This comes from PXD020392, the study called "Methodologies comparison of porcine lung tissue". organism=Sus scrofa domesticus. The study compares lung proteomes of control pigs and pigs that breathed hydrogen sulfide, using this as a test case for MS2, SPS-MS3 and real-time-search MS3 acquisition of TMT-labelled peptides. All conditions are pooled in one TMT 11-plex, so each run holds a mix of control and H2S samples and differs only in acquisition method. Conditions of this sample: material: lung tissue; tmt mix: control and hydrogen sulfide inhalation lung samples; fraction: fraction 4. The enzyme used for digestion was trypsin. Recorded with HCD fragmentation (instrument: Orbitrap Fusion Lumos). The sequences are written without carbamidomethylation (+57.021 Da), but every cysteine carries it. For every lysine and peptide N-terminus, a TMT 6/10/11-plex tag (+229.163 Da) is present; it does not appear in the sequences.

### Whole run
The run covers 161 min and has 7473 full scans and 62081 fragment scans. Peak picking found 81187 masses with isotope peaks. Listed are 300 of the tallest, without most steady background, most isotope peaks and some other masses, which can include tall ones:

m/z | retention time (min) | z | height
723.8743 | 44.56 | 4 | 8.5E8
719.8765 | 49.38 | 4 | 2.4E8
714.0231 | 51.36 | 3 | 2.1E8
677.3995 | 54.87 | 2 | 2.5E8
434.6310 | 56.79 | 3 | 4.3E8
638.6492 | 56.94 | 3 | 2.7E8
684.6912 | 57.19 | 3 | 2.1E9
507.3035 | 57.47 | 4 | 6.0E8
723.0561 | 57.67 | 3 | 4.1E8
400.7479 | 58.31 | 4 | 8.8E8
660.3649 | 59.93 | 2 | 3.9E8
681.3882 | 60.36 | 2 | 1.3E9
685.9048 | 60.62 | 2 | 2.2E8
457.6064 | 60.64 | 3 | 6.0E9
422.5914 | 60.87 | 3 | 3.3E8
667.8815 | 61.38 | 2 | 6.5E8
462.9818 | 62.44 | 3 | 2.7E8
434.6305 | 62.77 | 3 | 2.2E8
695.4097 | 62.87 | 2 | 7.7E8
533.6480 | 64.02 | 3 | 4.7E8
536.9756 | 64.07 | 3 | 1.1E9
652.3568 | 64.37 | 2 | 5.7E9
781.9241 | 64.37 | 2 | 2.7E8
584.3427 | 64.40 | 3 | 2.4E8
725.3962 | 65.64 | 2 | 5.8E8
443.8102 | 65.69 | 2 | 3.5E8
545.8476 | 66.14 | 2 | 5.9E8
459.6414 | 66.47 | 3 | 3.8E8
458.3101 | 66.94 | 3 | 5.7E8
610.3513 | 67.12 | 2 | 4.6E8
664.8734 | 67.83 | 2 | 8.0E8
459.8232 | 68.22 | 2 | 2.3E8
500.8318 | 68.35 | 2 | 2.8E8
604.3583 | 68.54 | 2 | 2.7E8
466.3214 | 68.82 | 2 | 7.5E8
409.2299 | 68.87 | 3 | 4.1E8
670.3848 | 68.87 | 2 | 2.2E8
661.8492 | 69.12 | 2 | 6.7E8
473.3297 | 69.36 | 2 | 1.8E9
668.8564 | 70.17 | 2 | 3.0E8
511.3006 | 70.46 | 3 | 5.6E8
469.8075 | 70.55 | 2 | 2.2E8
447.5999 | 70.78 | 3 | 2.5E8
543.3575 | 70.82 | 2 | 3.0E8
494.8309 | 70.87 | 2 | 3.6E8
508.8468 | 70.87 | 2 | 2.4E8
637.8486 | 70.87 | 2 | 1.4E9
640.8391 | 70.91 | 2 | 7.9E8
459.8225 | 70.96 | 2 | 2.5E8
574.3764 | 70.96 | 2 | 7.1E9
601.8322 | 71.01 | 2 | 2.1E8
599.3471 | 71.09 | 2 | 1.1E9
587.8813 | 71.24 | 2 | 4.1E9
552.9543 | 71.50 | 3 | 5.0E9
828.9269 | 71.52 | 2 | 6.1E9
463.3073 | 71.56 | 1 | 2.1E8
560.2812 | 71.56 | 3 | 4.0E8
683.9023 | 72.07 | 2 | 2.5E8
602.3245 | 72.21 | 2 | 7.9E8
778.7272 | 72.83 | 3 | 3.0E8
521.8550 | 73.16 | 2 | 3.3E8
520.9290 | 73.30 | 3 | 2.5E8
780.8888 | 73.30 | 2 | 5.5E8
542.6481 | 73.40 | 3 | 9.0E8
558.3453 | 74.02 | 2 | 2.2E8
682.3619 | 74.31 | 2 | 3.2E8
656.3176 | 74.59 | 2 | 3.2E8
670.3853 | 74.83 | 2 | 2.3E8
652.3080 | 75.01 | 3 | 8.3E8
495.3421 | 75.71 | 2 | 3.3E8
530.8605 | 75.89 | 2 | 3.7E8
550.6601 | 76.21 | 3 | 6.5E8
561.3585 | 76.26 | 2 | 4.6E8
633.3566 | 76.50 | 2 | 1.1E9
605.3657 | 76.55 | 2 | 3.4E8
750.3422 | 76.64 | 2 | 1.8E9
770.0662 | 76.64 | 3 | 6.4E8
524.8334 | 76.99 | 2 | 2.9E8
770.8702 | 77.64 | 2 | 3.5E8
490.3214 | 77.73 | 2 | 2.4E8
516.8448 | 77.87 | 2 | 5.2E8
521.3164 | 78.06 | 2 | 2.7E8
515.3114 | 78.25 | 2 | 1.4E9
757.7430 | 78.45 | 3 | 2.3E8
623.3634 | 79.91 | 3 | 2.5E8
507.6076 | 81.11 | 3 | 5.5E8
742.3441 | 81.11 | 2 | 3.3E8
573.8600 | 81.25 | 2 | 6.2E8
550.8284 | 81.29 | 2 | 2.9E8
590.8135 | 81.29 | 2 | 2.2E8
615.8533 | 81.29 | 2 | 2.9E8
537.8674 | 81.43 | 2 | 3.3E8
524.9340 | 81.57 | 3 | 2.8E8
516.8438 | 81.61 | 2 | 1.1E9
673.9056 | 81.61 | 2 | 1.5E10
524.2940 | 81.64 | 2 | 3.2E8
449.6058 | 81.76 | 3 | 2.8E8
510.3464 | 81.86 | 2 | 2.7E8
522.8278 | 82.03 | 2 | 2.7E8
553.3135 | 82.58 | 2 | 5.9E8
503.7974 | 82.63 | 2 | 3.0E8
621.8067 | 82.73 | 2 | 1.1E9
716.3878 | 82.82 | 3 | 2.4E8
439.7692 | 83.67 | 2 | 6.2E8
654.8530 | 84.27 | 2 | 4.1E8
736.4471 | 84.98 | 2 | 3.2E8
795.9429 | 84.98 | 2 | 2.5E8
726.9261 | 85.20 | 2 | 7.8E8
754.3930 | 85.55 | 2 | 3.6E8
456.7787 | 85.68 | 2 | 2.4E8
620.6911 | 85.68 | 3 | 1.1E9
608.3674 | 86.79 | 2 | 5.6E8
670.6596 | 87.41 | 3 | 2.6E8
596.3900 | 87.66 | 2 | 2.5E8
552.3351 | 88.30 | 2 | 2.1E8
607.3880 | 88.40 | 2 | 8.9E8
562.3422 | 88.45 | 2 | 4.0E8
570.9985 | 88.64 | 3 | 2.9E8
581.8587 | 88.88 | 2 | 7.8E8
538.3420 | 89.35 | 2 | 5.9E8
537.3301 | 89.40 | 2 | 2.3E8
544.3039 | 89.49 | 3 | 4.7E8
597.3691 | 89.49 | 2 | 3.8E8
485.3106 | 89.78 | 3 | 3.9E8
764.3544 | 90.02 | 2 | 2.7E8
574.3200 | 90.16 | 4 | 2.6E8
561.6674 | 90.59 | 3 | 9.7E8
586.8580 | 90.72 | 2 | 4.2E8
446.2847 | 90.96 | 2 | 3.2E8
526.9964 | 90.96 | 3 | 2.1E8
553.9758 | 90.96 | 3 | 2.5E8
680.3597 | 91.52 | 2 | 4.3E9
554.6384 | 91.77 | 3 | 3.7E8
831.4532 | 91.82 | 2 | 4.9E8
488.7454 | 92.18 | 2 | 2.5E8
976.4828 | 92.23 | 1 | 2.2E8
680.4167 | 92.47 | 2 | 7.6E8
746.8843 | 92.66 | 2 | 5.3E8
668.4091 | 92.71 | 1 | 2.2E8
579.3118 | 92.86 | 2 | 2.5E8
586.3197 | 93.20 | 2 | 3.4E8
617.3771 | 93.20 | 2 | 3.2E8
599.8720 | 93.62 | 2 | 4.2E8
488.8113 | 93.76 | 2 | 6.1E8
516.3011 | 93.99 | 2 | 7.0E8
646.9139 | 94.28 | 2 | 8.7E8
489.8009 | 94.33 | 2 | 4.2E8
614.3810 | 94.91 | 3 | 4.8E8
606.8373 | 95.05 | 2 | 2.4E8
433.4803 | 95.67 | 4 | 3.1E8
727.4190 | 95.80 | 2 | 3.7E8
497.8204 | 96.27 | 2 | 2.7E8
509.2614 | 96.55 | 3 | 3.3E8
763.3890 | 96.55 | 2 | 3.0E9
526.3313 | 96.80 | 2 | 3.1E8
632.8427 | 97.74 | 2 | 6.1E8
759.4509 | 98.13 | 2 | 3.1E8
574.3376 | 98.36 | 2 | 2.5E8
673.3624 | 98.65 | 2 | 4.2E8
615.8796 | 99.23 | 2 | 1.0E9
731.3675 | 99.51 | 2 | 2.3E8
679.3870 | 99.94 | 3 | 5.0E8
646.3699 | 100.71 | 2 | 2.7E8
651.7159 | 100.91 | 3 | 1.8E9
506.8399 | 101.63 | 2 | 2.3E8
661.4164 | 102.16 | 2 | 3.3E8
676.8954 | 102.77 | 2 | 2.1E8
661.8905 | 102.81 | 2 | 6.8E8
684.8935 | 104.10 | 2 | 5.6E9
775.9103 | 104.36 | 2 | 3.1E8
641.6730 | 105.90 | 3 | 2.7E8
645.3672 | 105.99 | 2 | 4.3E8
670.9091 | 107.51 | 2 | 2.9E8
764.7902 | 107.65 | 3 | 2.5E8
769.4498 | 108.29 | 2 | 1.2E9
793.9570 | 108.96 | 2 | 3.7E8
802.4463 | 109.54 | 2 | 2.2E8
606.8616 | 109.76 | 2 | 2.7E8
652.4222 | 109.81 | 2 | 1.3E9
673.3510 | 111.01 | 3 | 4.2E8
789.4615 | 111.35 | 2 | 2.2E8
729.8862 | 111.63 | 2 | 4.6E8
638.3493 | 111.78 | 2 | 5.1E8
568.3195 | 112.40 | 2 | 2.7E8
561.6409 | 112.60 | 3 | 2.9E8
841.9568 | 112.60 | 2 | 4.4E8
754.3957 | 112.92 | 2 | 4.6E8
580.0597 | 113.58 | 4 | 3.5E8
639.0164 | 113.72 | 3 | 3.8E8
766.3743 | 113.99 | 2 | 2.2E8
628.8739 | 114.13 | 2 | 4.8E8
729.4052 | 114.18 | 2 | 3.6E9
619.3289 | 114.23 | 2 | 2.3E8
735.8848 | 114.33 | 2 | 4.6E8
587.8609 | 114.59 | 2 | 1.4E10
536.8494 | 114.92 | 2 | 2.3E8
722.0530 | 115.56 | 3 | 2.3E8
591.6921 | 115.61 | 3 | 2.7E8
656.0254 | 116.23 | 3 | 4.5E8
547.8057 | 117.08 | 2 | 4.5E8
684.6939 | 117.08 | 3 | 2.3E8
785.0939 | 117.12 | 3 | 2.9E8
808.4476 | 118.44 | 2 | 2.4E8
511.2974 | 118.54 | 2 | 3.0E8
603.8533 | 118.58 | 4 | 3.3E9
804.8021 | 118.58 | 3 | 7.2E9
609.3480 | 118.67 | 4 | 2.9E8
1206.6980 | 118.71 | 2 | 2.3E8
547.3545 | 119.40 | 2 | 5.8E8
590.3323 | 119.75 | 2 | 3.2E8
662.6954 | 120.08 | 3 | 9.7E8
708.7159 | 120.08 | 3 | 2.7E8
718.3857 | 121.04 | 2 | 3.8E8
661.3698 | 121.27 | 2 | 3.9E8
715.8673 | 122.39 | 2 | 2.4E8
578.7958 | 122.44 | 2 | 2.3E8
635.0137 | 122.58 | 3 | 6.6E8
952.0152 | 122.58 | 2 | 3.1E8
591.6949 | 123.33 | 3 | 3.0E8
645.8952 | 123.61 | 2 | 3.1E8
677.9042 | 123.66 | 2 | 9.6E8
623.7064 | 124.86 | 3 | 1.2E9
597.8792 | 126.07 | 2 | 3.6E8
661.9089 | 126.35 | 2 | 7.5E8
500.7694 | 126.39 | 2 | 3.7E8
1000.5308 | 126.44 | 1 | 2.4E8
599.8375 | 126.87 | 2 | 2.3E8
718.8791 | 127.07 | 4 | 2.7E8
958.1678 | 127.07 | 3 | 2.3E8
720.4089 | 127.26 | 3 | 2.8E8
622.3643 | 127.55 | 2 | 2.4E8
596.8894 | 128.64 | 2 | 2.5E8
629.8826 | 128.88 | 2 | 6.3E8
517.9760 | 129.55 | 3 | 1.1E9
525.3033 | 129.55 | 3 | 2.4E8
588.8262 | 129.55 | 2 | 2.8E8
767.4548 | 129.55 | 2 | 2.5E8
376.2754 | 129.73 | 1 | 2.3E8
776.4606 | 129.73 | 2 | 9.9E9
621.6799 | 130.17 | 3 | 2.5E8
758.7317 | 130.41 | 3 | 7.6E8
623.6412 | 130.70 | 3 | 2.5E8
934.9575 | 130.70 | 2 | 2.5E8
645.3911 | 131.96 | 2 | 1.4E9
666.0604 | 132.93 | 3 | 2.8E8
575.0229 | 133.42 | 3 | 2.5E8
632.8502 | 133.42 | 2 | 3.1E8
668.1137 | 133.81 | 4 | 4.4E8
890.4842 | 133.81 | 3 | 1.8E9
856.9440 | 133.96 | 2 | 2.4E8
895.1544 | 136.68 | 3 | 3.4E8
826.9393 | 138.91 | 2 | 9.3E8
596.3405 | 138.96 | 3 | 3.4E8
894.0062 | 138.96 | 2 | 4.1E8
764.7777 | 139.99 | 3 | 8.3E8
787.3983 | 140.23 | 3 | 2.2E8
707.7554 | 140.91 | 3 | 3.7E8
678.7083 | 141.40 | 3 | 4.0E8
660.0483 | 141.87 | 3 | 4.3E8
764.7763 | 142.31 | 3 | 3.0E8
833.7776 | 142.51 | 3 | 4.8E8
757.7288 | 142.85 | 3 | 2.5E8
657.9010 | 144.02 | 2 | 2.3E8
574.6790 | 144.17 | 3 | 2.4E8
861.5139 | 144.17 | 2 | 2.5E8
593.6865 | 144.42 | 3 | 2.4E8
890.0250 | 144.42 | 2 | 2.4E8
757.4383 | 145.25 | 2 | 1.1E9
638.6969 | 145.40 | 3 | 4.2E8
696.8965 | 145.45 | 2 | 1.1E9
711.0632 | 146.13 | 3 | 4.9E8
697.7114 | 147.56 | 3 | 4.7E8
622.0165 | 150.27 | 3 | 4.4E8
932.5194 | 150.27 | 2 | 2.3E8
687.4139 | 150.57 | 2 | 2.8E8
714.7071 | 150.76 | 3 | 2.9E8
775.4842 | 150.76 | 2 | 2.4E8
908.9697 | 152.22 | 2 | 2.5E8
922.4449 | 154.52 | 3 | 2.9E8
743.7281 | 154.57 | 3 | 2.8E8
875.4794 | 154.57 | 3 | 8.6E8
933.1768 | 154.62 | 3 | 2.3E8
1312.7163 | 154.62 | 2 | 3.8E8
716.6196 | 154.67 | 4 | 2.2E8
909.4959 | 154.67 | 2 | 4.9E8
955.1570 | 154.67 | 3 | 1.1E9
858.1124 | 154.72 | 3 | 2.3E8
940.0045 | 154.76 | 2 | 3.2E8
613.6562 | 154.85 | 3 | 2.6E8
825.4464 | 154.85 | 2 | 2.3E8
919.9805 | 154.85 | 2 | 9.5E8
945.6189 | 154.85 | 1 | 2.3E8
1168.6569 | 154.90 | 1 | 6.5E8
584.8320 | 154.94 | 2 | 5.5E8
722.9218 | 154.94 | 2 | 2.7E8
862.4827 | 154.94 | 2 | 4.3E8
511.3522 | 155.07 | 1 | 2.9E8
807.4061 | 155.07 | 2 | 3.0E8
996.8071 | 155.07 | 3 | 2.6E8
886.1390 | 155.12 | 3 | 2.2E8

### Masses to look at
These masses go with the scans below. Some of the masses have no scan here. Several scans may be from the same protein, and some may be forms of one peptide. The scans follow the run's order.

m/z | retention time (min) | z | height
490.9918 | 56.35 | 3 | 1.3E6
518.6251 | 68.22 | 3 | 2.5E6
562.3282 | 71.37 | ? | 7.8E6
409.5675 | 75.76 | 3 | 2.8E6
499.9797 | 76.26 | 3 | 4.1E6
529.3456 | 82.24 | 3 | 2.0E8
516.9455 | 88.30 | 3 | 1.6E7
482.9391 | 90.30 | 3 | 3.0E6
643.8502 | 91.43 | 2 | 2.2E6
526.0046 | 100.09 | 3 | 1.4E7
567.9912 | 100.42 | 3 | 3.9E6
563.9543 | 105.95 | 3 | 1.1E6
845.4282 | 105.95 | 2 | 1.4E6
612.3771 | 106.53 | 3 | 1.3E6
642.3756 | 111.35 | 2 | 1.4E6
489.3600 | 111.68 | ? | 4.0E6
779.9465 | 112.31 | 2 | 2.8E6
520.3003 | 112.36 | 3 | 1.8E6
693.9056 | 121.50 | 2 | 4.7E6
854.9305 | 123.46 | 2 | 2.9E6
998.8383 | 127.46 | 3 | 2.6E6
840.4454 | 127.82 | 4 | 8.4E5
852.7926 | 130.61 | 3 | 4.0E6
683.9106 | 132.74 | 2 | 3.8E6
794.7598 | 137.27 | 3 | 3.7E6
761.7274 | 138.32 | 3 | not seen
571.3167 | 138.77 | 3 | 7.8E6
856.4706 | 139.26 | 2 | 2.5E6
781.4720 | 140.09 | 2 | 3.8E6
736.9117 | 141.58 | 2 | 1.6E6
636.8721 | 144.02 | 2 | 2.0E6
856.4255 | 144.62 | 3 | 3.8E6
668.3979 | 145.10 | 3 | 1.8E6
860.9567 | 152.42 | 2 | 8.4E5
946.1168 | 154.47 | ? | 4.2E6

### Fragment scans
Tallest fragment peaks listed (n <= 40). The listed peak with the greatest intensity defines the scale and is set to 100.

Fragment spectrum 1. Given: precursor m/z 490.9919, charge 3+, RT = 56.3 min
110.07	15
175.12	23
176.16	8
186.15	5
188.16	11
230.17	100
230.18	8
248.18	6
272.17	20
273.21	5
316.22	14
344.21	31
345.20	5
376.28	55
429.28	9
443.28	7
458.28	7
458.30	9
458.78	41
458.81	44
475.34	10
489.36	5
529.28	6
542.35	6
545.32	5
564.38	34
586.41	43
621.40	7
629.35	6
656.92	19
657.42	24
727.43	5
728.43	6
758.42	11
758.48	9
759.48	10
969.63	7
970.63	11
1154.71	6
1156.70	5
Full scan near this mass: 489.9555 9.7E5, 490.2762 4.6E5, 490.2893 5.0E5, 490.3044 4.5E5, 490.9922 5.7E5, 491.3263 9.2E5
Match: NPSKPIK (near certain, 99%)
Fragment annotation:
  230.17 tag ion
  316.22 a1
  344.21 b1
  376.28 y1
  443.28 b4++
  489.36 y2
  542.35 int PSK
  564.38 y6++
  586.41 y3

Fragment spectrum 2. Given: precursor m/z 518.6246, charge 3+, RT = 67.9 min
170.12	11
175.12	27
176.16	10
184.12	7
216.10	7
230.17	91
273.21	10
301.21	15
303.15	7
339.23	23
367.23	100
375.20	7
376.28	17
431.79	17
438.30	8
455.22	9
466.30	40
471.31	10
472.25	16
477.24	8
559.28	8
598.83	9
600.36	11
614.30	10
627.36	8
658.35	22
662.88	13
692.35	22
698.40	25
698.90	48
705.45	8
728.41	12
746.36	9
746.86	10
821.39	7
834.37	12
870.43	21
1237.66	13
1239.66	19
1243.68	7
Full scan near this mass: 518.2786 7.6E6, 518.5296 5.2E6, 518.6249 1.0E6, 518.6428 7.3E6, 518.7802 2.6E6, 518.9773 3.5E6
Match: AVAEQVLHSQSR (very likely, 90%)
Fragment annotation:
  175.12 y1
  230.17 tag ion
  273.21 a1
  301.21 b1
  471.31 b3
  477.24 y4
  600.36 b4
  614.30 y5
  728.41 b5
Probable second peptide in the scan: HVLSSQYRPDVSPAER, 4+, precursor 518.28. Ions: y3 375.20, b2 466.30, y4 472.25, y5 559.28, y6 658.35, y8 870.43

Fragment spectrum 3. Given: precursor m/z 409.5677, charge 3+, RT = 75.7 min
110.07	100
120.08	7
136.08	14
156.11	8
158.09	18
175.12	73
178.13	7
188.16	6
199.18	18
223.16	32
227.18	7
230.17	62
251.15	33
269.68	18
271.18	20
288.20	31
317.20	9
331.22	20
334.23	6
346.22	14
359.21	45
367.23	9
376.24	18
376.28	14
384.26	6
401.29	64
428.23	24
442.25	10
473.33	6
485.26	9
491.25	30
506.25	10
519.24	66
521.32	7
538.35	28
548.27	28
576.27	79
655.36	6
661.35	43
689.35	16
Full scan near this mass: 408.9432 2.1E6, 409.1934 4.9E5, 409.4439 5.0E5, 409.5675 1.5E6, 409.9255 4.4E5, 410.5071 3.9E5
Match: ECGLHLLR (near certain, 99%)
Fragment annotation:
  110.07 imm. H
  158.09 y1-NH3
  175.12 y1
  199.18 int LL-CO
  223.16 int LH-CO
  227.18 int LL
  230.17 tag ion
  251.15 int LH
  269.68 y4++
  271.18 y2-NH3
  288.20 y2
  331.22 a1
  359.21 b1
  384.26 y3-NH3
  401.29 y3
  491.25 a2
  519.24 b2
  521.32 y4-NH3
  538.35 y4
  548.27 a3
  576.27 b3
  661.35 a4
  689.35 b4

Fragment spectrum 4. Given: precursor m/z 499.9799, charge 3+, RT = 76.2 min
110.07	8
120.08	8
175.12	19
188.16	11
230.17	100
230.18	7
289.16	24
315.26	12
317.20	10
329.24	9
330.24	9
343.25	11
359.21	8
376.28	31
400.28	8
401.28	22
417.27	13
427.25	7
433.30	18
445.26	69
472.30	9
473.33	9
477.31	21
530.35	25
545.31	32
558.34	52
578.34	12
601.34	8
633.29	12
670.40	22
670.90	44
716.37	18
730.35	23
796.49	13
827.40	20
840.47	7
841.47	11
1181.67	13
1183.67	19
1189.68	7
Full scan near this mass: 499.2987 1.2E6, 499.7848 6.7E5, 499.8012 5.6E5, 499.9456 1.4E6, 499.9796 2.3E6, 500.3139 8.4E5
Match: LSDYKGK (very likely, 95%)
Fragment annotation:
  230.17 tag ion
  315.26 a1
  343.25 b1
  376.28 y1
  433.30 y2
  477.31 y4++
  545.31 b3
  578.34 y6++

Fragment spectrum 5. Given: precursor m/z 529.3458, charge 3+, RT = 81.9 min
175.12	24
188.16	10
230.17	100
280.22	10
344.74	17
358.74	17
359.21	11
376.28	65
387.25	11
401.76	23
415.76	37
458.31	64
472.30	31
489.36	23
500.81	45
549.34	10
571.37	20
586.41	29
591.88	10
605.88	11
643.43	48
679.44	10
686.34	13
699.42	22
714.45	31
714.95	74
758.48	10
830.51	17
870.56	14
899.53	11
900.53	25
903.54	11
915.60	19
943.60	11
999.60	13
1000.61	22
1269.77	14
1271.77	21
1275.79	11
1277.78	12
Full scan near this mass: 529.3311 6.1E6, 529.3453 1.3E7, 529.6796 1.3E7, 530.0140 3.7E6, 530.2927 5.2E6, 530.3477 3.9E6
Match: KEGGLGPLK (near certain, 99%)
Fragment annotation:
  230.17 tag ion
  358.74 b2++
  376.28 y1
  387.25 b3++
  415.76 b4++
  472.30 b5++
  489.36 y2
  500.81 b6++
  549.34 b7++
  586.41 y3
  605.88 b8++
  643.43 y4
  830.51 b4
  870.56 y7
  915.60 a5
  943.60 b5
  999.60 y8
  1000.61 b6

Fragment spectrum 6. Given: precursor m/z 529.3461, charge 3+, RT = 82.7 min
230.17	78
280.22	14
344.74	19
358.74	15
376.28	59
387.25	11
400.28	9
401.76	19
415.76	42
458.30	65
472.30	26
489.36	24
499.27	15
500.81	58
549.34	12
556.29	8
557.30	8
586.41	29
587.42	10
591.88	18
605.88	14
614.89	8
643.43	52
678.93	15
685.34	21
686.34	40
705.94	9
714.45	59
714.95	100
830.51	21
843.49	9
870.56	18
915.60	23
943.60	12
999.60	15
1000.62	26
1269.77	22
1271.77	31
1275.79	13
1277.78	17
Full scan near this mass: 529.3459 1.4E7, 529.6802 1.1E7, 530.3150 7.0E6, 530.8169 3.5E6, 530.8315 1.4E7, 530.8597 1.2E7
The same precursor as scan 5. The peaks in common include that scan's b7++, b8++, y1, y2, y3, y4, y7 and y8.
Match: KEGGLGPLK (near certain, 99%)
Fragment annotation:
  230.17 tag ion
  358.74 b2++
  376.28 y1
  387.25 b3++
  415.76 b4++
  472.30 b5++
  489.36 y2
  500.81 b6++
  549.34 b7++
  586.41 y3
  587.42 b1
  605.88 b8++
  643.43 y4
  830.51 b4
  870.56 y7
  915.60 a5
  943.60 b5
  999.60 y8
  1000.62 b6

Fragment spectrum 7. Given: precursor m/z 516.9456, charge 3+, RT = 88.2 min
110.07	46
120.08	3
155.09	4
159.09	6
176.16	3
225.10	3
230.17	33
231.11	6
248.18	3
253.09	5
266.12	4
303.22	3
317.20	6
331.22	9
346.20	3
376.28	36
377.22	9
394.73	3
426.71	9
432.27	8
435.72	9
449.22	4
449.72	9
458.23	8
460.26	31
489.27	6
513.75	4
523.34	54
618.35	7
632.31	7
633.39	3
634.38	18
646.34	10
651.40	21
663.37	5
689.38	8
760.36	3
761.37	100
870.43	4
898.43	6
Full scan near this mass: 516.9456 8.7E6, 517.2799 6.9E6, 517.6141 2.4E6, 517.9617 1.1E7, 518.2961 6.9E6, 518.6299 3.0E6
Match: TEWDHQFK (near certain, 99%)
Fragment annotation:
  110.07 imm. H
  120.08 imm. F
  159.09 imm. W
  225.10 int DH-CO
  230.17 tag ion
  253.09 int DH
  266.12 int HQ
  303.22 a1
  331.22 b1
  376.28 y1
  394.73 y4++
  432.27 a2
  449.72 b5++
  460.26 b2
  513.75 b6++
  523.34 y2
  618.35 a3
  633.39 y3-H2O
  634.38 y3-NH3
  646.34 b3
  651.40 y3
  761.37 b4
  870.43 a5
  898.43 b5

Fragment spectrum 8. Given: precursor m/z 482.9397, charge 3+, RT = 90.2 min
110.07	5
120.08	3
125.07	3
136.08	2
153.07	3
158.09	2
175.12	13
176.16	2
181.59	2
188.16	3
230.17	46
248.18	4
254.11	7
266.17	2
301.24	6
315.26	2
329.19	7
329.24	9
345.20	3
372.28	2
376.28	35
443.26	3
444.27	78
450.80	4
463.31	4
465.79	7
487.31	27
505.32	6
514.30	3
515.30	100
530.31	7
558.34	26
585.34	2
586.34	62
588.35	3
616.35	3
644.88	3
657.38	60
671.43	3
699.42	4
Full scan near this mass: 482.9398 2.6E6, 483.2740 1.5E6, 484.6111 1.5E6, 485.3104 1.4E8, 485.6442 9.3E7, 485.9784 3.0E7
Match: no reliable match

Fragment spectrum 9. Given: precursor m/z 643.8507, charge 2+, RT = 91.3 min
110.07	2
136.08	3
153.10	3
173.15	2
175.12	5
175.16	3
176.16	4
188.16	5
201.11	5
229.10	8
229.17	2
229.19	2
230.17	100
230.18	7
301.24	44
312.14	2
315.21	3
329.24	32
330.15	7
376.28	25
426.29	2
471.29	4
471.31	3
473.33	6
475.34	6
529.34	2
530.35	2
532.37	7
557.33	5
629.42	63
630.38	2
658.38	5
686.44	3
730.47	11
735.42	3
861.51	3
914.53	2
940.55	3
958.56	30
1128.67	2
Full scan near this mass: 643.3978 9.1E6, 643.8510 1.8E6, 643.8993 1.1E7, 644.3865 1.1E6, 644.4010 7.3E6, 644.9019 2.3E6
Match: IQYTVYDR (very likely, 90%)
Fragment annotation:
  136.08 imm. Y
  175.12 y1
  230.17 tag ion
  471.31 b2
  735.42 b4

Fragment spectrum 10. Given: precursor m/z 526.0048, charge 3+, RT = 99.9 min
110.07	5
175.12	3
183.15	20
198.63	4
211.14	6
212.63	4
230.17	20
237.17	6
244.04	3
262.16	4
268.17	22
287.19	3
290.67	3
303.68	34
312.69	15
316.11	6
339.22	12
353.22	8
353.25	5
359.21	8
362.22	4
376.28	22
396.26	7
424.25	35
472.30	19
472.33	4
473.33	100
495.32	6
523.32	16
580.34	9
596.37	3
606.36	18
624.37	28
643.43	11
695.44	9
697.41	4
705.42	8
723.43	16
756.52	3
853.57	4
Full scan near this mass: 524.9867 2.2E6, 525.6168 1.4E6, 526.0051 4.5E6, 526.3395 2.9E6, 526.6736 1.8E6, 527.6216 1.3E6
Match: GHVTVPIGIPK (near certain, 99%)
Fragment annotation:
  110.07 imm. H
  183.15 int PI-CO
  211.14 int PI
  212.63 b2++
  230.17 tag ion
  237.17 y2++
  262.16 b3++
  268.17 int PIG
  287.19 b1
  303.68 b4-H2O++
  312.69 b4++
  353.22 b5-H2O++
  362.22 b5++
  376.28 y1
  396.26 a2
  424.25 b2
  473.33 y2
  495.32 a3
  523.32 b3
  596.37 a4
  606.36 b4-H2O
  624.37 b4
  643.43 y4
  695.44 a5
  705.42 b5-H2O
  723.43 b5
  756.52 y5
  853.57 y6

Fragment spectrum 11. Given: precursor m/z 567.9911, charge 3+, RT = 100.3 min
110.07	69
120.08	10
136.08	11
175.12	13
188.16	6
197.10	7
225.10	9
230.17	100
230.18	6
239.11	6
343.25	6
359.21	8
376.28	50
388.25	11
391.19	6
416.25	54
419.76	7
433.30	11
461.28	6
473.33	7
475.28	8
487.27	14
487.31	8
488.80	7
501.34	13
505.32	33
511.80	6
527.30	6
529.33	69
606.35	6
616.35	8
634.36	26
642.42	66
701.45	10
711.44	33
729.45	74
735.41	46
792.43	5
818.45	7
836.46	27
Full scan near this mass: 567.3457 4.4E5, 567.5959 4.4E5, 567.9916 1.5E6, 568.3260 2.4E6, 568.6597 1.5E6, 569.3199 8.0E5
Match: WILSHTTEEK (near certain, 99%)
Fragment annotation:
  110.07 imm. H
  197.10 int SH-CO
  225.10 int SH
  230.17 tag ion
  239.11 int HT
  376.28 y1
  388.25 a1
  416.25 b1
  475.28 b6-H2O++
  487.31 y2-H2O
  501.34 a2
  505.32 y2
  529.33 b2
  616.35 y3-H2O
  634.36 y3
  642.42 b3
  701.45 a4
  711.44 b4-H2O
  729.45 b4
  735.41 y4
  818.45 y5-H2O
  836.46 y5

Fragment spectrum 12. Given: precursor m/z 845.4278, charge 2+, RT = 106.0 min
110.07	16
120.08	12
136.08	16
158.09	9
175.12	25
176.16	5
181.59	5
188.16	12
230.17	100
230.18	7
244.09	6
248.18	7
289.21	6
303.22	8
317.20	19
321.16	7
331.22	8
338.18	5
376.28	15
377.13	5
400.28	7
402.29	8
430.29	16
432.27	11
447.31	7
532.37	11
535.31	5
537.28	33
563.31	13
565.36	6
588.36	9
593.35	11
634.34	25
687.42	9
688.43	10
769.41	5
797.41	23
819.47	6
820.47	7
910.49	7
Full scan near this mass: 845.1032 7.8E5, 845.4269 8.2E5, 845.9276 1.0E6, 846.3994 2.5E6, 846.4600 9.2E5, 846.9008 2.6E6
Match: TTMAYIQDAQYR (near certain, 99%)
Fragment annotation:
  136.08 imm. Y
  158.09 y1-NH3
  175.12 y1
  230.17 tag ion
  303.22 a1
  321.16 y2-NH3
  331.22 b1
  338.18 y2
  432.27 b2
  535.31 a3
  537.28 y4
  563.31 b3
  634.34 b4
  769.41 a5
  797.41 b5
  910.49 b6

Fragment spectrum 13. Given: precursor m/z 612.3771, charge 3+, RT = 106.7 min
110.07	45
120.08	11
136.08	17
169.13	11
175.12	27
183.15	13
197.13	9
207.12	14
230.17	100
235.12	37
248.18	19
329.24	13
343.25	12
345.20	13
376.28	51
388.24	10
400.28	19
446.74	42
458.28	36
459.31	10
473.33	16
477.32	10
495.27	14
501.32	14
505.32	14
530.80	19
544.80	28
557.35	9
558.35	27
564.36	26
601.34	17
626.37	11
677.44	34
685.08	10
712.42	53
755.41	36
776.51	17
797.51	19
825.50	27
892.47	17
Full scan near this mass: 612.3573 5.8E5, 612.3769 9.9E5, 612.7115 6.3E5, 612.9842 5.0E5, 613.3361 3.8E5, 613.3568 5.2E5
Match: SALGPGIPHVISTK (near certain, 99%)
Fragment annotation:
  110.07 imm. H
  230.17 tag ion
  376.28 y1
  388.24 b2
  459.31 y2-H2O
  473.33 a3
  477.32 y2
  501.32 b3
  558.35 b4
  564.36 y3
  601.34 int PGIPHV
  677.44 y4
  712.42 b6
  776.51 y5
  797.51 a7
  825.50 b7

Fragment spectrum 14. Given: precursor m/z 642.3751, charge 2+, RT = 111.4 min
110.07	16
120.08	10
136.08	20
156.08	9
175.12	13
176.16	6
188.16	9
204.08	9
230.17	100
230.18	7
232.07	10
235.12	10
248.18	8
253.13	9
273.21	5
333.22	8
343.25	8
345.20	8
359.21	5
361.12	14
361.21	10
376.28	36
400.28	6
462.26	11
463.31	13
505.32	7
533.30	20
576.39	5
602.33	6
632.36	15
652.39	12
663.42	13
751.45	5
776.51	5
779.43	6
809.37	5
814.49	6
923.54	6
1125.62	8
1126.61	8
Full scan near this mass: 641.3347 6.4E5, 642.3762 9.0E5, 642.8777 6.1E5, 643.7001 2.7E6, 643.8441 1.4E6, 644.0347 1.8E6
Match: MTAVFEK (near certain, 99%)
Fragment annotation:
  120.08 imm. F
  230.17 tag ion
  333.22 a1
  361.21 b1
  376.28 y1
  462.26 b2
  505.32 y2
  533.30 b3
  632.36 b4
  652.39 y3
  751.45 y4
  779.43 b5
  923.54 y6

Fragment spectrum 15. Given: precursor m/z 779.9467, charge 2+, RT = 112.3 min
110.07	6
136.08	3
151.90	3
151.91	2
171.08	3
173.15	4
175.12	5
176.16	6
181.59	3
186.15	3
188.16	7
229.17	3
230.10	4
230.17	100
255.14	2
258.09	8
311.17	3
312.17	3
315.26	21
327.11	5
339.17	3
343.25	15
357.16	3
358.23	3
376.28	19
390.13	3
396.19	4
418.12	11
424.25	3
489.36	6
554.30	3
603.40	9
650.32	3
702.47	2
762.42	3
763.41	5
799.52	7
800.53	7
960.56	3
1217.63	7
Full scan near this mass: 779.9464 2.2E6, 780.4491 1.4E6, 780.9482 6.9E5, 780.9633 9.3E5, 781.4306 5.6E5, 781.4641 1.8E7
Match: IPCCPVNLK (near certain, 99%)
Fragment annotation:
  230.17 tag ion
  311.17 int PVN
  315.26 a1
  343.25 b1
  357.16 int CPV
  376.28 y1
  418.12 int PCC
  424.25 int PVNL
  489.36 y2
  603.40 y3
  702.47 y4
  799.52 y5

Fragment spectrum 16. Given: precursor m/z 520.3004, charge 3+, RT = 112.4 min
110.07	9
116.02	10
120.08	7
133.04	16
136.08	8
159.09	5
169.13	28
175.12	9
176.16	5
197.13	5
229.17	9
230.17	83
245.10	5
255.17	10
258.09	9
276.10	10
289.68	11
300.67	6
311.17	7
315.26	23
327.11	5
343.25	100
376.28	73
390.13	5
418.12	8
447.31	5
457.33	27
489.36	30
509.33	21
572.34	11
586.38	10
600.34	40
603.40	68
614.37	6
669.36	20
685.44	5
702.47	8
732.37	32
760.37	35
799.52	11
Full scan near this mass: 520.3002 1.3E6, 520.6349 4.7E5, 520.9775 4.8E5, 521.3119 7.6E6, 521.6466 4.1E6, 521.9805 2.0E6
Same neutral mass as scan 15, in a different charge state and at about the same time. Shared peaks include that scan's b1, y1, y2, y3, y4 and y5.
Match: IPCCPVNLK (near certain, 99%)
Fragment annotation:
  133.04 imm. C(cam)
  169.13 int PV-CO
  197.13 int PV
  230.17 tag ion
  258.09 int PC
  311.17 int PVN
  315.26 a1
  343.25 b1
  376.28 y1
  418.12 int PCC
  489.36 y2
  572.34 a3
  586.38 y3-NH3
  600.34 b3
  603.40 y3
  685.44 y4-NH3
  702.47 y4
  732.37 a4
  760.37 b4
  799.52 y5

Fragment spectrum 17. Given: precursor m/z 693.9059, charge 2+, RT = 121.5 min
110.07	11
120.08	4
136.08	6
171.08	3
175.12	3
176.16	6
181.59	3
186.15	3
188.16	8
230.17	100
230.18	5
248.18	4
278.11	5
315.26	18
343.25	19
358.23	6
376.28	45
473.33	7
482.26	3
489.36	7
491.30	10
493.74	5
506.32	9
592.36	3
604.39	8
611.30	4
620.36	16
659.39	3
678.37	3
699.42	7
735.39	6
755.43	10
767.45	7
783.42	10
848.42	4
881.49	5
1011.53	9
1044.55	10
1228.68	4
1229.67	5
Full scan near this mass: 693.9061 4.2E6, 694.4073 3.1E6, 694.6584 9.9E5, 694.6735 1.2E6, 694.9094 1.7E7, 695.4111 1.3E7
Match: LYNYLDK (toss-up, 55%); or IYNYLDK (toss-up, 45%)
The sequence fits with Ile and with Leu.
Fragment annotation, taking the likeliest candidate:
  136.08 imm. Y
  230.17 tag ion
  278.11 int YN
  315.26 a1
  343.25 b1
  376.28 y1
  491.30 y2
  506.32 b2
  592.36 a3
  604.39 y3
  620.36 b3
  755.43 a4
  767.45 y4
  783.42 b4
  881.49 y5
  1011.53 b6
  1044.55 y6

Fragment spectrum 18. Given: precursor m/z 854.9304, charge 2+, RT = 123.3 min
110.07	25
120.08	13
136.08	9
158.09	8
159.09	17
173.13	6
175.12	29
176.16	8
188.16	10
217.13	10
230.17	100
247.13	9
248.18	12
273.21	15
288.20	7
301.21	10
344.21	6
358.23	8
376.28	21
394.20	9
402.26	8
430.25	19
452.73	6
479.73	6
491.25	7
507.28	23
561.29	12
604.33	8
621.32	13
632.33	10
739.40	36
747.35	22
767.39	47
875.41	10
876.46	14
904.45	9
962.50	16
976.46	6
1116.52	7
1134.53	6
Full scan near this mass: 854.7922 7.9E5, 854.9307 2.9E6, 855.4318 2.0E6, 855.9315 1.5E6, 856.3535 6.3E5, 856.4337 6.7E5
Match: AEMADQTASWLTR (near certain, 99%)
Fragment annotation:
  158.09 y1-NH3
  159.09 imm. W
  175.12 y1
  230.17 tag ion
  273.21 a1
  301.21 b1
  402.26 a2
  430.25 b2
  561.29 b3
  604.33 a4
  632.33 b4
  747.35 b5
  875.41 b6
  962.50 y8
  976.46 b7
  1116.52 b9-H2O
  1134.53 b9

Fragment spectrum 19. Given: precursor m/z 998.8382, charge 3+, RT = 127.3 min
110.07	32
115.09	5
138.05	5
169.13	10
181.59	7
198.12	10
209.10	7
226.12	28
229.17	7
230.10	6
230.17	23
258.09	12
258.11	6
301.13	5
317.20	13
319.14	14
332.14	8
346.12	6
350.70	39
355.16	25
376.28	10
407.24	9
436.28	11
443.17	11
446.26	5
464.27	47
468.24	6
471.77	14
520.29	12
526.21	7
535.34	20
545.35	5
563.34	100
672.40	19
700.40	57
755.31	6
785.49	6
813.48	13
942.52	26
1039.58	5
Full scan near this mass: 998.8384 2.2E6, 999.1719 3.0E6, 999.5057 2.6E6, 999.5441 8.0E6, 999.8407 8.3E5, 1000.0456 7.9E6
Match: not identified

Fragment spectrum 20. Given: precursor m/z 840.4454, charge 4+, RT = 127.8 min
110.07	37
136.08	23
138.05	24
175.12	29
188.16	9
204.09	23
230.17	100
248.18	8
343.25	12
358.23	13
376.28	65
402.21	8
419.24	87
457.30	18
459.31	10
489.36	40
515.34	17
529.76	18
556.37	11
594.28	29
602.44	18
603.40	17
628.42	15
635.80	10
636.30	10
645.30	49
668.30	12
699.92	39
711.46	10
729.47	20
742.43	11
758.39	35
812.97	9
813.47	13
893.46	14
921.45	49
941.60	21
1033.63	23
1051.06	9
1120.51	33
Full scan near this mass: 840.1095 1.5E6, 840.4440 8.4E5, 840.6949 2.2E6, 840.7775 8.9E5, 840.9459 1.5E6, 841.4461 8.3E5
Match: LATLTM[+15.9949]QGQEYESGGSIIHPLNLHM[+15.9949]K (toss-up, 60%)
Fragment annotation:
  110.07 imm. H
  136.08 imm. Y
  230.17 tag ion
  343.25 b1
  376.28 y1
  459.31 y2-CH4SO
  515.34 b3
  628.42 b4
  711.46 b5-H2O
  729.47 b5
  1033.63 y7-CH4SO
Probable second peptide in the scan: GAVVGEALKDPEVCTDPFR, 3+, precursor 840.12. Ions: y1 175.12, b2 358.23, y3 419.24, b3 457.30, b4 556.37, b6 742.43, b7 813.47, y9 1120.51

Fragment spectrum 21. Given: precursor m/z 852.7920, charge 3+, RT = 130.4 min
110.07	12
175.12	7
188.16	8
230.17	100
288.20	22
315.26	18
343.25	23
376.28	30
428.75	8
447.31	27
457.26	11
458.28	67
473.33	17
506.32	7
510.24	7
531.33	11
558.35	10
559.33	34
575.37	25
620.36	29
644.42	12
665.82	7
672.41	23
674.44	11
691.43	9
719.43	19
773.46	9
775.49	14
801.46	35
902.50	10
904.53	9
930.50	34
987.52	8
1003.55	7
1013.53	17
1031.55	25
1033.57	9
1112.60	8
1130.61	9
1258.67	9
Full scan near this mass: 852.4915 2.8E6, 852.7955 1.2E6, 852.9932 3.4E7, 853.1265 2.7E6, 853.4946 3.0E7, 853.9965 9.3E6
Match: LYNVHGIEGQSVEVSNVVDIR (very likely, 90%)
Fragment annotation:
  110.07 imm. H
  175.12 y1
  230.17 tag ion
  288.20 y2
  315.26 a1
  343.25 b1
  428.75 b5++
  457.26 b6++
  506.32 b2
  620.36 b3
  691.43 a4
  719.43 b4
  1013.53 y9-NH3
  1112.60 y10-NH3
Probable second peptide in the scan: LDTLEETVQAK, 2+, precursor 852.99. Ions: y1 376.28, y2 447.31, b2 458.28, b3 559.33, y3 575.37, b4 672.41, y4 674.44, y5 775.49, b5 801.46, y6 904.53, b6 930.50, b7 1031.55, y7 1033.57, b8 1130.61, b9 1258.67

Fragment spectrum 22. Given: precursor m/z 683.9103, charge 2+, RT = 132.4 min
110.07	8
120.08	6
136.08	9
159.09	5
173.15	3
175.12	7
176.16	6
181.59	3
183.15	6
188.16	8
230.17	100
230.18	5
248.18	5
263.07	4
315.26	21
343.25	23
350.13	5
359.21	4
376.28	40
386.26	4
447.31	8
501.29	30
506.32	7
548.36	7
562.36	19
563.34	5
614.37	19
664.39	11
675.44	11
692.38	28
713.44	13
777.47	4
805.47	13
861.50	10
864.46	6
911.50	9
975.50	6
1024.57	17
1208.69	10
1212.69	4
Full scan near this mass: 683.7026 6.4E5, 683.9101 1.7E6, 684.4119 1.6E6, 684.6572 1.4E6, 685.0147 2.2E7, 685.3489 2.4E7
Match: IYGELWK (near certain, 99%)
Fragment annotation:
  136.08 imm. Y
  159.09 imm. W
  230.17 tag ion
  315.26 a1
  343.25 b1
  350.13 int YGE
  376.28 y1
  506.32 b2
  562.36 y2
  563.34 b3
  664.39 a4
  675.44 y3
  692.38 b4
  777.47 a5
  805.47 b5
  861.50 y5
  1024.57 y6
Probable second peptide in the scan: GVDIVM[+15.9949]DPLGGSDTAK, 3+, precursor 683.70. Ions: b2 386.26, y2 447.31, b3 501.29, y3 548.36, b4 614.37, b5 713.44, y7 864.46, b7 975.50

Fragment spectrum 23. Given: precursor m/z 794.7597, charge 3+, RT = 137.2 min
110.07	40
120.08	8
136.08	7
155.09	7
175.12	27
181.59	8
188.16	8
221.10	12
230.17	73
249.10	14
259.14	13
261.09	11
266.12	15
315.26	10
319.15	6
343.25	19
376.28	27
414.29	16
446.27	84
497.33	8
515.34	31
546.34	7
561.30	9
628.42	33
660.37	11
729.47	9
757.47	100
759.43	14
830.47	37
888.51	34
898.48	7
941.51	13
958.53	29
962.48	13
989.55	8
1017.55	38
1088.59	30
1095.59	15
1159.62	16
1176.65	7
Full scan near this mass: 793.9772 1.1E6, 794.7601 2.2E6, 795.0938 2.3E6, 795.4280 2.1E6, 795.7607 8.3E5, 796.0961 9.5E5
Match: LATLEMEAAQHQAVVDGLTR (near certain, 99%)
Fragment annotation:
  110.07 imm. H
  175.12 y1
  230.17 tag ion
  259.14 y2-NH3
  261.09 int EM
  266.12 int QH
  315.26 a1
  343.25 b1
  414.29 b2
  446.27 y4
  497.33 b3-H2O
  515.34 b3
  561.30 y5
  628.42 b4
  660.37 y6
  729.47 a5
  757.47 b5
  759.43 y7
  830.47 y8
  888.51 b6
  941.51 y9-NH3
  958.53 y9
  989.55 a7
  1017.55 b7
  1088.59 b8
  1095.59 y10
  1159.62 b9

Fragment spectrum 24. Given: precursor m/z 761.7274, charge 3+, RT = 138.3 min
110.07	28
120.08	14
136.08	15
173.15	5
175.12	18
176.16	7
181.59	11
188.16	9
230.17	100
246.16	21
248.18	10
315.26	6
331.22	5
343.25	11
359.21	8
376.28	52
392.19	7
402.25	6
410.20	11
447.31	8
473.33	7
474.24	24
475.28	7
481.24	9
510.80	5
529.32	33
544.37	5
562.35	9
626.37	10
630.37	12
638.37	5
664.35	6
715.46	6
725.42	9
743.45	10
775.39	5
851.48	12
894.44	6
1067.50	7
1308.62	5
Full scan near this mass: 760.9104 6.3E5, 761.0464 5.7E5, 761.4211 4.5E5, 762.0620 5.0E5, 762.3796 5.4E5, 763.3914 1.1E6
Match: SEAFTEEGLDLHYWK (very likely, 90%)
Fragment annotation:
  110.07 imm. H
  120.08 imm. F
  136.08 imm. Y
  230.17 tag ion
  376.28 y1
  562.35 y2
  664.35 b4
  725.42 y3
  894.44 b6
  1308.62 b10

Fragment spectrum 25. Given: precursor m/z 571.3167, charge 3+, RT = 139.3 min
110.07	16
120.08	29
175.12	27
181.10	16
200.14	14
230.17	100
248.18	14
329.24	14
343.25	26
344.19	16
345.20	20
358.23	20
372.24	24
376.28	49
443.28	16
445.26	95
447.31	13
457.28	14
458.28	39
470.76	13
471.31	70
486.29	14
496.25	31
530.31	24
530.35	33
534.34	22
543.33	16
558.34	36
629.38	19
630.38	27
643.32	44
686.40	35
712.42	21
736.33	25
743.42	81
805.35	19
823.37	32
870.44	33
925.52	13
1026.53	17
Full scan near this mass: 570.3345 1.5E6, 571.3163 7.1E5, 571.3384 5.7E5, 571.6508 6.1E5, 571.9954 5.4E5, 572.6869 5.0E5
Match: TNIQGVNLFFSSR (near certain, 99%)
Fragment annotation:
  120.08 imm. F
  175.12 y1
  230.17 tag ion
  445.26 b2
  496.25 y4
  530.35 a3
  558.34 b3
  643.32 y5
  686.40 b4
  743.42 b5
  870.44 y7
  1026.53 y9

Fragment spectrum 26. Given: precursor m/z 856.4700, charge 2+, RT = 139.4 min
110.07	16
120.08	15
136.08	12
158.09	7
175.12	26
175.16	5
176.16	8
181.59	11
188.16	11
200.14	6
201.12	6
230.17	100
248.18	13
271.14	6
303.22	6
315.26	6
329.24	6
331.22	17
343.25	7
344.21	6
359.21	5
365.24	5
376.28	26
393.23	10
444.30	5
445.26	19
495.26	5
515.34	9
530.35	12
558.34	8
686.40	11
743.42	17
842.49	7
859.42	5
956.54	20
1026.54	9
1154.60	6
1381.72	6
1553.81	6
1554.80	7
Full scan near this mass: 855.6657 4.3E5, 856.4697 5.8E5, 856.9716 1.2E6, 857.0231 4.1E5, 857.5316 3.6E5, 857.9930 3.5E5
Same neutral mass as scan 25, in a different charge state and at about the same time. The peaks in common include that scan's b2, b3, b4, b5, y1 and y9.
Match: TNIQGVNLFFSSR (near certain, 99%)
Fragment annotation:
  120.08 imm. F
  158.09 y1-NH3
  175.12 y1
  230.17 tag ion
  271.14 int GVN
  303.22 a1
  331.22 b1
  445.26 b2
  530.35 a3
  558.34 b3
  686.40 b4
  743.42 b5
  842.49 b6
  956.54 b7
  1026.54 y9
  1154.60 y10
  1381.72 y12

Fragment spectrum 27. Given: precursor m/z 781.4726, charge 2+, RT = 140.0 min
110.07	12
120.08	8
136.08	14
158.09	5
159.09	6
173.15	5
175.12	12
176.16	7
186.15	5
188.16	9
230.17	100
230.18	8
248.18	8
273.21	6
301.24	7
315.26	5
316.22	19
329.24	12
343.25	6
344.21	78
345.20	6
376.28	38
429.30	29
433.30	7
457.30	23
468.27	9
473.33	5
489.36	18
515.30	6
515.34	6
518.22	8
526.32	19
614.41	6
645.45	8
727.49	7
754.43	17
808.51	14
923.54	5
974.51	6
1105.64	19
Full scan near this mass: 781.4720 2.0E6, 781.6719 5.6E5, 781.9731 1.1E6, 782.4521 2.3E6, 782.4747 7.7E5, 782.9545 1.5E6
Match: NLS[-18.0106]LDYGVLK (very likely, 90%)
Fragment annotation:
  136.08 imm. Y
  230.17 tag ion
  316.22 a1
  344.21 b1
  376.28 y1
  429.30 a2
  457.30 b2
  489.36 y2
  526.32 b3
  645.45 y4
  754.43 b5
  808.51 y5
  923.54 y6
  974.51 b7
  1105.64 y8

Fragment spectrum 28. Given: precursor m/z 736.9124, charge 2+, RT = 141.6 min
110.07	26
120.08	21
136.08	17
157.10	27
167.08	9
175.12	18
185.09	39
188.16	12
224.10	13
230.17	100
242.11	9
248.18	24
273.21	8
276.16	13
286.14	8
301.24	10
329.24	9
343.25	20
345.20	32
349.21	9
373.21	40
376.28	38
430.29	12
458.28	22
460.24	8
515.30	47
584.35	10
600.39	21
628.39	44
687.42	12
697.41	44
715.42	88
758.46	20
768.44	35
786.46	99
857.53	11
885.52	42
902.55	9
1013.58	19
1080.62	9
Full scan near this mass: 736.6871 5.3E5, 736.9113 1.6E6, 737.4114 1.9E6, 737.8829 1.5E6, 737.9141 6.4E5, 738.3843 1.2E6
Match: DLGLSAVQSPSGL (near certain, 99%)
Fragment annotation:
  157.10 int SP-CO
  167.08 int SP-H2O
  185.09 int SP
  224.10 int PSG-H2O
  230.17 tag ion
  242.11 int PSG
  276.16 y3
  345.20 b1
  373.21 y4
  430.29 a2
  458.28 b2
  460.24 y5
  515.30 b3
  600.39 a4
  628.39 b4
  687.42 a5
  697.41 b5-H2O
  715.42 b5
  758.46 a6
  768.44 b6-H2O
  786.46 b6
  857.53 a7
  885.52 b7
  1013.58 b8

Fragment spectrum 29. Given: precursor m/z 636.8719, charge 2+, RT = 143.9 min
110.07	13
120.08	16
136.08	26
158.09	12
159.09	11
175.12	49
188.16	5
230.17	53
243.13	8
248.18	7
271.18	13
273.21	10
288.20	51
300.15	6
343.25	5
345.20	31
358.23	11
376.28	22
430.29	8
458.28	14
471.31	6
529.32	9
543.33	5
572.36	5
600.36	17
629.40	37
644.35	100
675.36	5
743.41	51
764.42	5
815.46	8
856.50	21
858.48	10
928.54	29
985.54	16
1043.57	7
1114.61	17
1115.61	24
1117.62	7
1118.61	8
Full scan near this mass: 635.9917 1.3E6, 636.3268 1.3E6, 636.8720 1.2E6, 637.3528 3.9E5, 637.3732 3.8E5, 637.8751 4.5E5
Match: DLADVLELR (near certain, 99%)
Fragment annotation:
  158.09 y1-NH3
  175.12 y1
  230.17 tag ion
  243.13 int LE
  271.18 y2-NH3
  288.20 y2
  300.15 int LAD
  345.20 b1
  430.29 a2
  458.28 b2
  529.32 b3
  629.40 y5
  644.35 b4
  743.41 b5
  815.46 y7
  856.50 b6
  928.54 y8
  985.54 b7

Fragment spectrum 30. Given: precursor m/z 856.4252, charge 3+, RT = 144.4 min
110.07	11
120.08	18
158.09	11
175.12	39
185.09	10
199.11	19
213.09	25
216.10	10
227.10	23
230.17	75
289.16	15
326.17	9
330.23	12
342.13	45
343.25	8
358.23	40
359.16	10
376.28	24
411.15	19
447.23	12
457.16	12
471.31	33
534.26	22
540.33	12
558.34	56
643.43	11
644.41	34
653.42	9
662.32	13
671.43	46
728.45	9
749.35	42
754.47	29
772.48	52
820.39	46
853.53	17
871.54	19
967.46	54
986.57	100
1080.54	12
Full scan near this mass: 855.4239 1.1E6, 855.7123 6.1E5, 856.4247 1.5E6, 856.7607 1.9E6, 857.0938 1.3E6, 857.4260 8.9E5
Match: QLSLTVDPEDCLFASQSGSQR (near certain, 99%)
Fragment annotation:
  120.08 imm. F
  158.09 y1-NH3
  175.12 y1
  185.09 int DP-CO
  199.11 int PE-CO
  213.09 int DP
  216.10 int SQ
  227.10 int PE
  230.17 tag ion
  330.23 a1
  342.13 int DPE
  358.23 b1
  447.23 y4
  457.16 int DPED
  471.31 b2
  534.26 y5
  540.33 b3-H2O
  558.34 b3
  643.43 a4
  653.42 b4-H2O
  662.32 y6
  671.43 b4
  749.35 y7
  754.47 b5-H2O
  772.48 b5
  820.39 y8
  853.53 b6-H2O
  871.54 b6
  967.46 y9
  986.57 b7
  1080.54 y10

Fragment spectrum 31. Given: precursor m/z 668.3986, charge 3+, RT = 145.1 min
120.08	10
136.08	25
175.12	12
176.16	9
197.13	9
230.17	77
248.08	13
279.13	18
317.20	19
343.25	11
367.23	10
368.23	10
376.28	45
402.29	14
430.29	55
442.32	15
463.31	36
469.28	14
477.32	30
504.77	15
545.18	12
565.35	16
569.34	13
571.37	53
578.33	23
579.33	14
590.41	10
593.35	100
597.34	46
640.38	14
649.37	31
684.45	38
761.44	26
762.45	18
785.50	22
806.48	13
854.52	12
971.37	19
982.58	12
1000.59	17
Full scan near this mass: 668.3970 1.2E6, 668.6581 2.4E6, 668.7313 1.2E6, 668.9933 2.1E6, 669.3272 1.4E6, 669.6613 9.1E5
Match: IVELTSQLQLADSK (near certain, 99%)
Fragment annotation:
  230.17 tag ion
  343.25 b1
  376.28 y1
  442.32 b2
  463.31 y2
  571.37 b3
  578.33 y3
  649.37 y4
  684.45 b4
  762.45 y5
  785.50 b5
  854.52 b6-H2O
  982.58 b7-H2O
  1000.59 b7

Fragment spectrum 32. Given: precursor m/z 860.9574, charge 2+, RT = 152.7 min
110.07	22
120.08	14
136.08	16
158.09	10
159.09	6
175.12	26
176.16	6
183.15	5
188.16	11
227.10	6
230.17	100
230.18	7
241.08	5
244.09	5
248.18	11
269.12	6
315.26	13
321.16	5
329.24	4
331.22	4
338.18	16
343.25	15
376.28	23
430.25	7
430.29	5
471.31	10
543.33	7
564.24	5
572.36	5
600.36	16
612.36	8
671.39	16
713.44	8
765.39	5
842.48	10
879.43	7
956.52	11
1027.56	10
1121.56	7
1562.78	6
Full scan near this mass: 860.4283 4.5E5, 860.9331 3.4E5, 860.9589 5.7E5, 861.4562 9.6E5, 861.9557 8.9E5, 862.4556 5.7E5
Match: LQEIENAINEYR (near certain, 99%)
Fragment annotation:
  136.08 imm. Y
  158.09 y1-NH3
  175.12 y1
  230.17 tag ion
  244.09 int EN
  315.26 a1
  321.16 y2-NH3
  338.18 y2
  343.25 b1
  471.31 b2
  564.24 y4-NH3
  572.36 a3
  600.36 b3
  713.44 b4
  765.39 y6
  842.48 b5
  879.43 y7
  956.52 b6
  1027.56 b7
  1121.56 y9

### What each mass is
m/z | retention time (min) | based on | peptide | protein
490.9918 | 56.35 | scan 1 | NPSKPIK | OTUD4
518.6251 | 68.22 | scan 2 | AVAEQVLHSQSR | OTUD4
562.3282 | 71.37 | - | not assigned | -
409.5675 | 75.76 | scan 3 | ECGLHLLR | C4a anaphylatoxin (A0A8D1JAI8)
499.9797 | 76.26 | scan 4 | LSDYKGK | PRDX2
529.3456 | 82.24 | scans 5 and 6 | KEGGLGPLK | PRDX2
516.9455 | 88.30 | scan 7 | TEWDHQFK | MAN2A1
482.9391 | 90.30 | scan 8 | not assigned | -
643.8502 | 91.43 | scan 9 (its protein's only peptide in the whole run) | IQYTVYDR | Sushi repeat-containing protein SRPX isoform 1 (A0A480EGI8) (rests on one peptide)
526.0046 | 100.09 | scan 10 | GHVTVPIGIPK | C4a anaphylatoxin (A0A8D1JAI8)
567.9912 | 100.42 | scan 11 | WILSHTTEEK | C4a anaphylatoxin (A0A8D1JAI8)
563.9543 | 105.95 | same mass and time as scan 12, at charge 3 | TTMAYIQDAQYR | MAN2A1
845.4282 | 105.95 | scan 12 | TTMAYIQDAQYR | MAN2A1
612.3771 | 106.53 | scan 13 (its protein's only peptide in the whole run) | SALGPGIPHVISTK | POLR1E (rests on one peptide)
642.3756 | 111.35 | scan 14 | MTAVFEK | PPP1R21
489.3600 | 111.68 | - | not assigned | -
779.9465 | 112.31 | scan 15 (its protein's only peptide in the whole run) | IPCCPVNLK | SFTPC (rests on one peptide)
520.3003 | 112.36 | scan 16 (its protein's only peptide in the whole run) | IPCCPVNLK | SFTPC (rests on one peptide)
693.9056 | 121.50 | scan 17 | LYNYLDK (I or L uncertain) | C4a anaphylatoxin (A0A8D1JAI8)
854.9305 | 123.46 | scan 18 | AEMADQTASWLTR | C4a anaphylatoxin (A0A8D1JAI8)
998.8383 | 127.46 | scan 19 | not assigned | -
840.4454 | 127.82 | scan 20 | LATLTM[+15.9949]QGQEYESGGSIIHPLNLHM[+15.9949]K (uncertain) | PCYOX1, if the peptide is right
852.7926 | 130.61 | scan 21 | LYNVHGIEGQSVEVSNVVDIR | MAN2A1
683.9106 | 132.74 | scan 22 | IYGELWK | MEMO1
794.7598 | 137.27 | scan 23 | LATLEMEAAQHQAVVDGLTR | PPP1R21
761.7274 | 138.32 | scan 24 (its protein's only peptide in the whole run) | SEAFTEEGLDLHYWK | CEP104 (rests on one peptide)
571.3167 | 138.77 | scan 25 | TNIQGVNLFFSSR | C4a anaphylatoxin (A0A8D1JAI8)
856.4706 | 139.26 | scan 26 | TNIQGVNLFFSSR | C4a anaphylatoxin (A0A8D1JAI8)
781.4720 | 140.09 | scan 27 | NLS[-18.0106]LDYGVLK | PRDX2
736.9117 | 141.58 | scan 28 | DLGLSAVQSPSGL | PCYOX1
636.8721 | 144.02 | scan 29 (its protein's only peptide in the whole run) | DLADVLELR | Tankyrase 1-binding protein C-terminal domain-containing protein (A0A8D0N577) (rests on one peptide)
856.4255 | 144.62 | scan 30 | QLSLTVDPEDCLFASQSGSQR | MAN2A1
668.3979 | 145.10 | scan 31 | IVELTSQLQLADSK | PPP1R21
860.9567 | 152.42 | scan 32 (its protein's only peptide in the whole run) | LQEIENAINEYR | FERM domain containing 4B (A0A8D1BU26) (rests on one peptide)
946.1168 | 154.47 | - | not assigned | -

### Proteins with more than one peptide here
- Scans 1 and 2: 2 peptides of OTU domain-containing protein 4 (OTUD4, A0A8D0V4J4). These scans cover residues 49-60 and 364-370 of its 1110 residues.
- Scans 3, 10, 11, 17, 18, 25 and 26: 6 peptides of C4a anaphylatoxin (A0A8D1JAI8). These scans cover residues 96-103, 125-137, 428-438, 853-859, 1276-1288 and 1313-1322 of its 1791 residues.
- Scans 4, 5, 6 and 27: 3 peptides of Peroxiredoxin-2 (PRDX2, A0A8D0T0W9). These scans cover residues 30-36, 92-100 and 110-119 of its 198 residues.
- Scans 7, 12, 21 and 30: 4 peptides of Alpha-mannosidase (MAN2A1, A0A0B8S054). These scans cover residues 107-127, 434-441, 851-871 and 920-931 of its 1144 residues.
- Scans 14, 23 and 31: 3 peptides of Protein phosphatase 1 regulatory subunit 21 (PPP1R21, A0A480EGQ0). These scans cover residues 143-162, 390-396 and 674-687 of its 781 residues.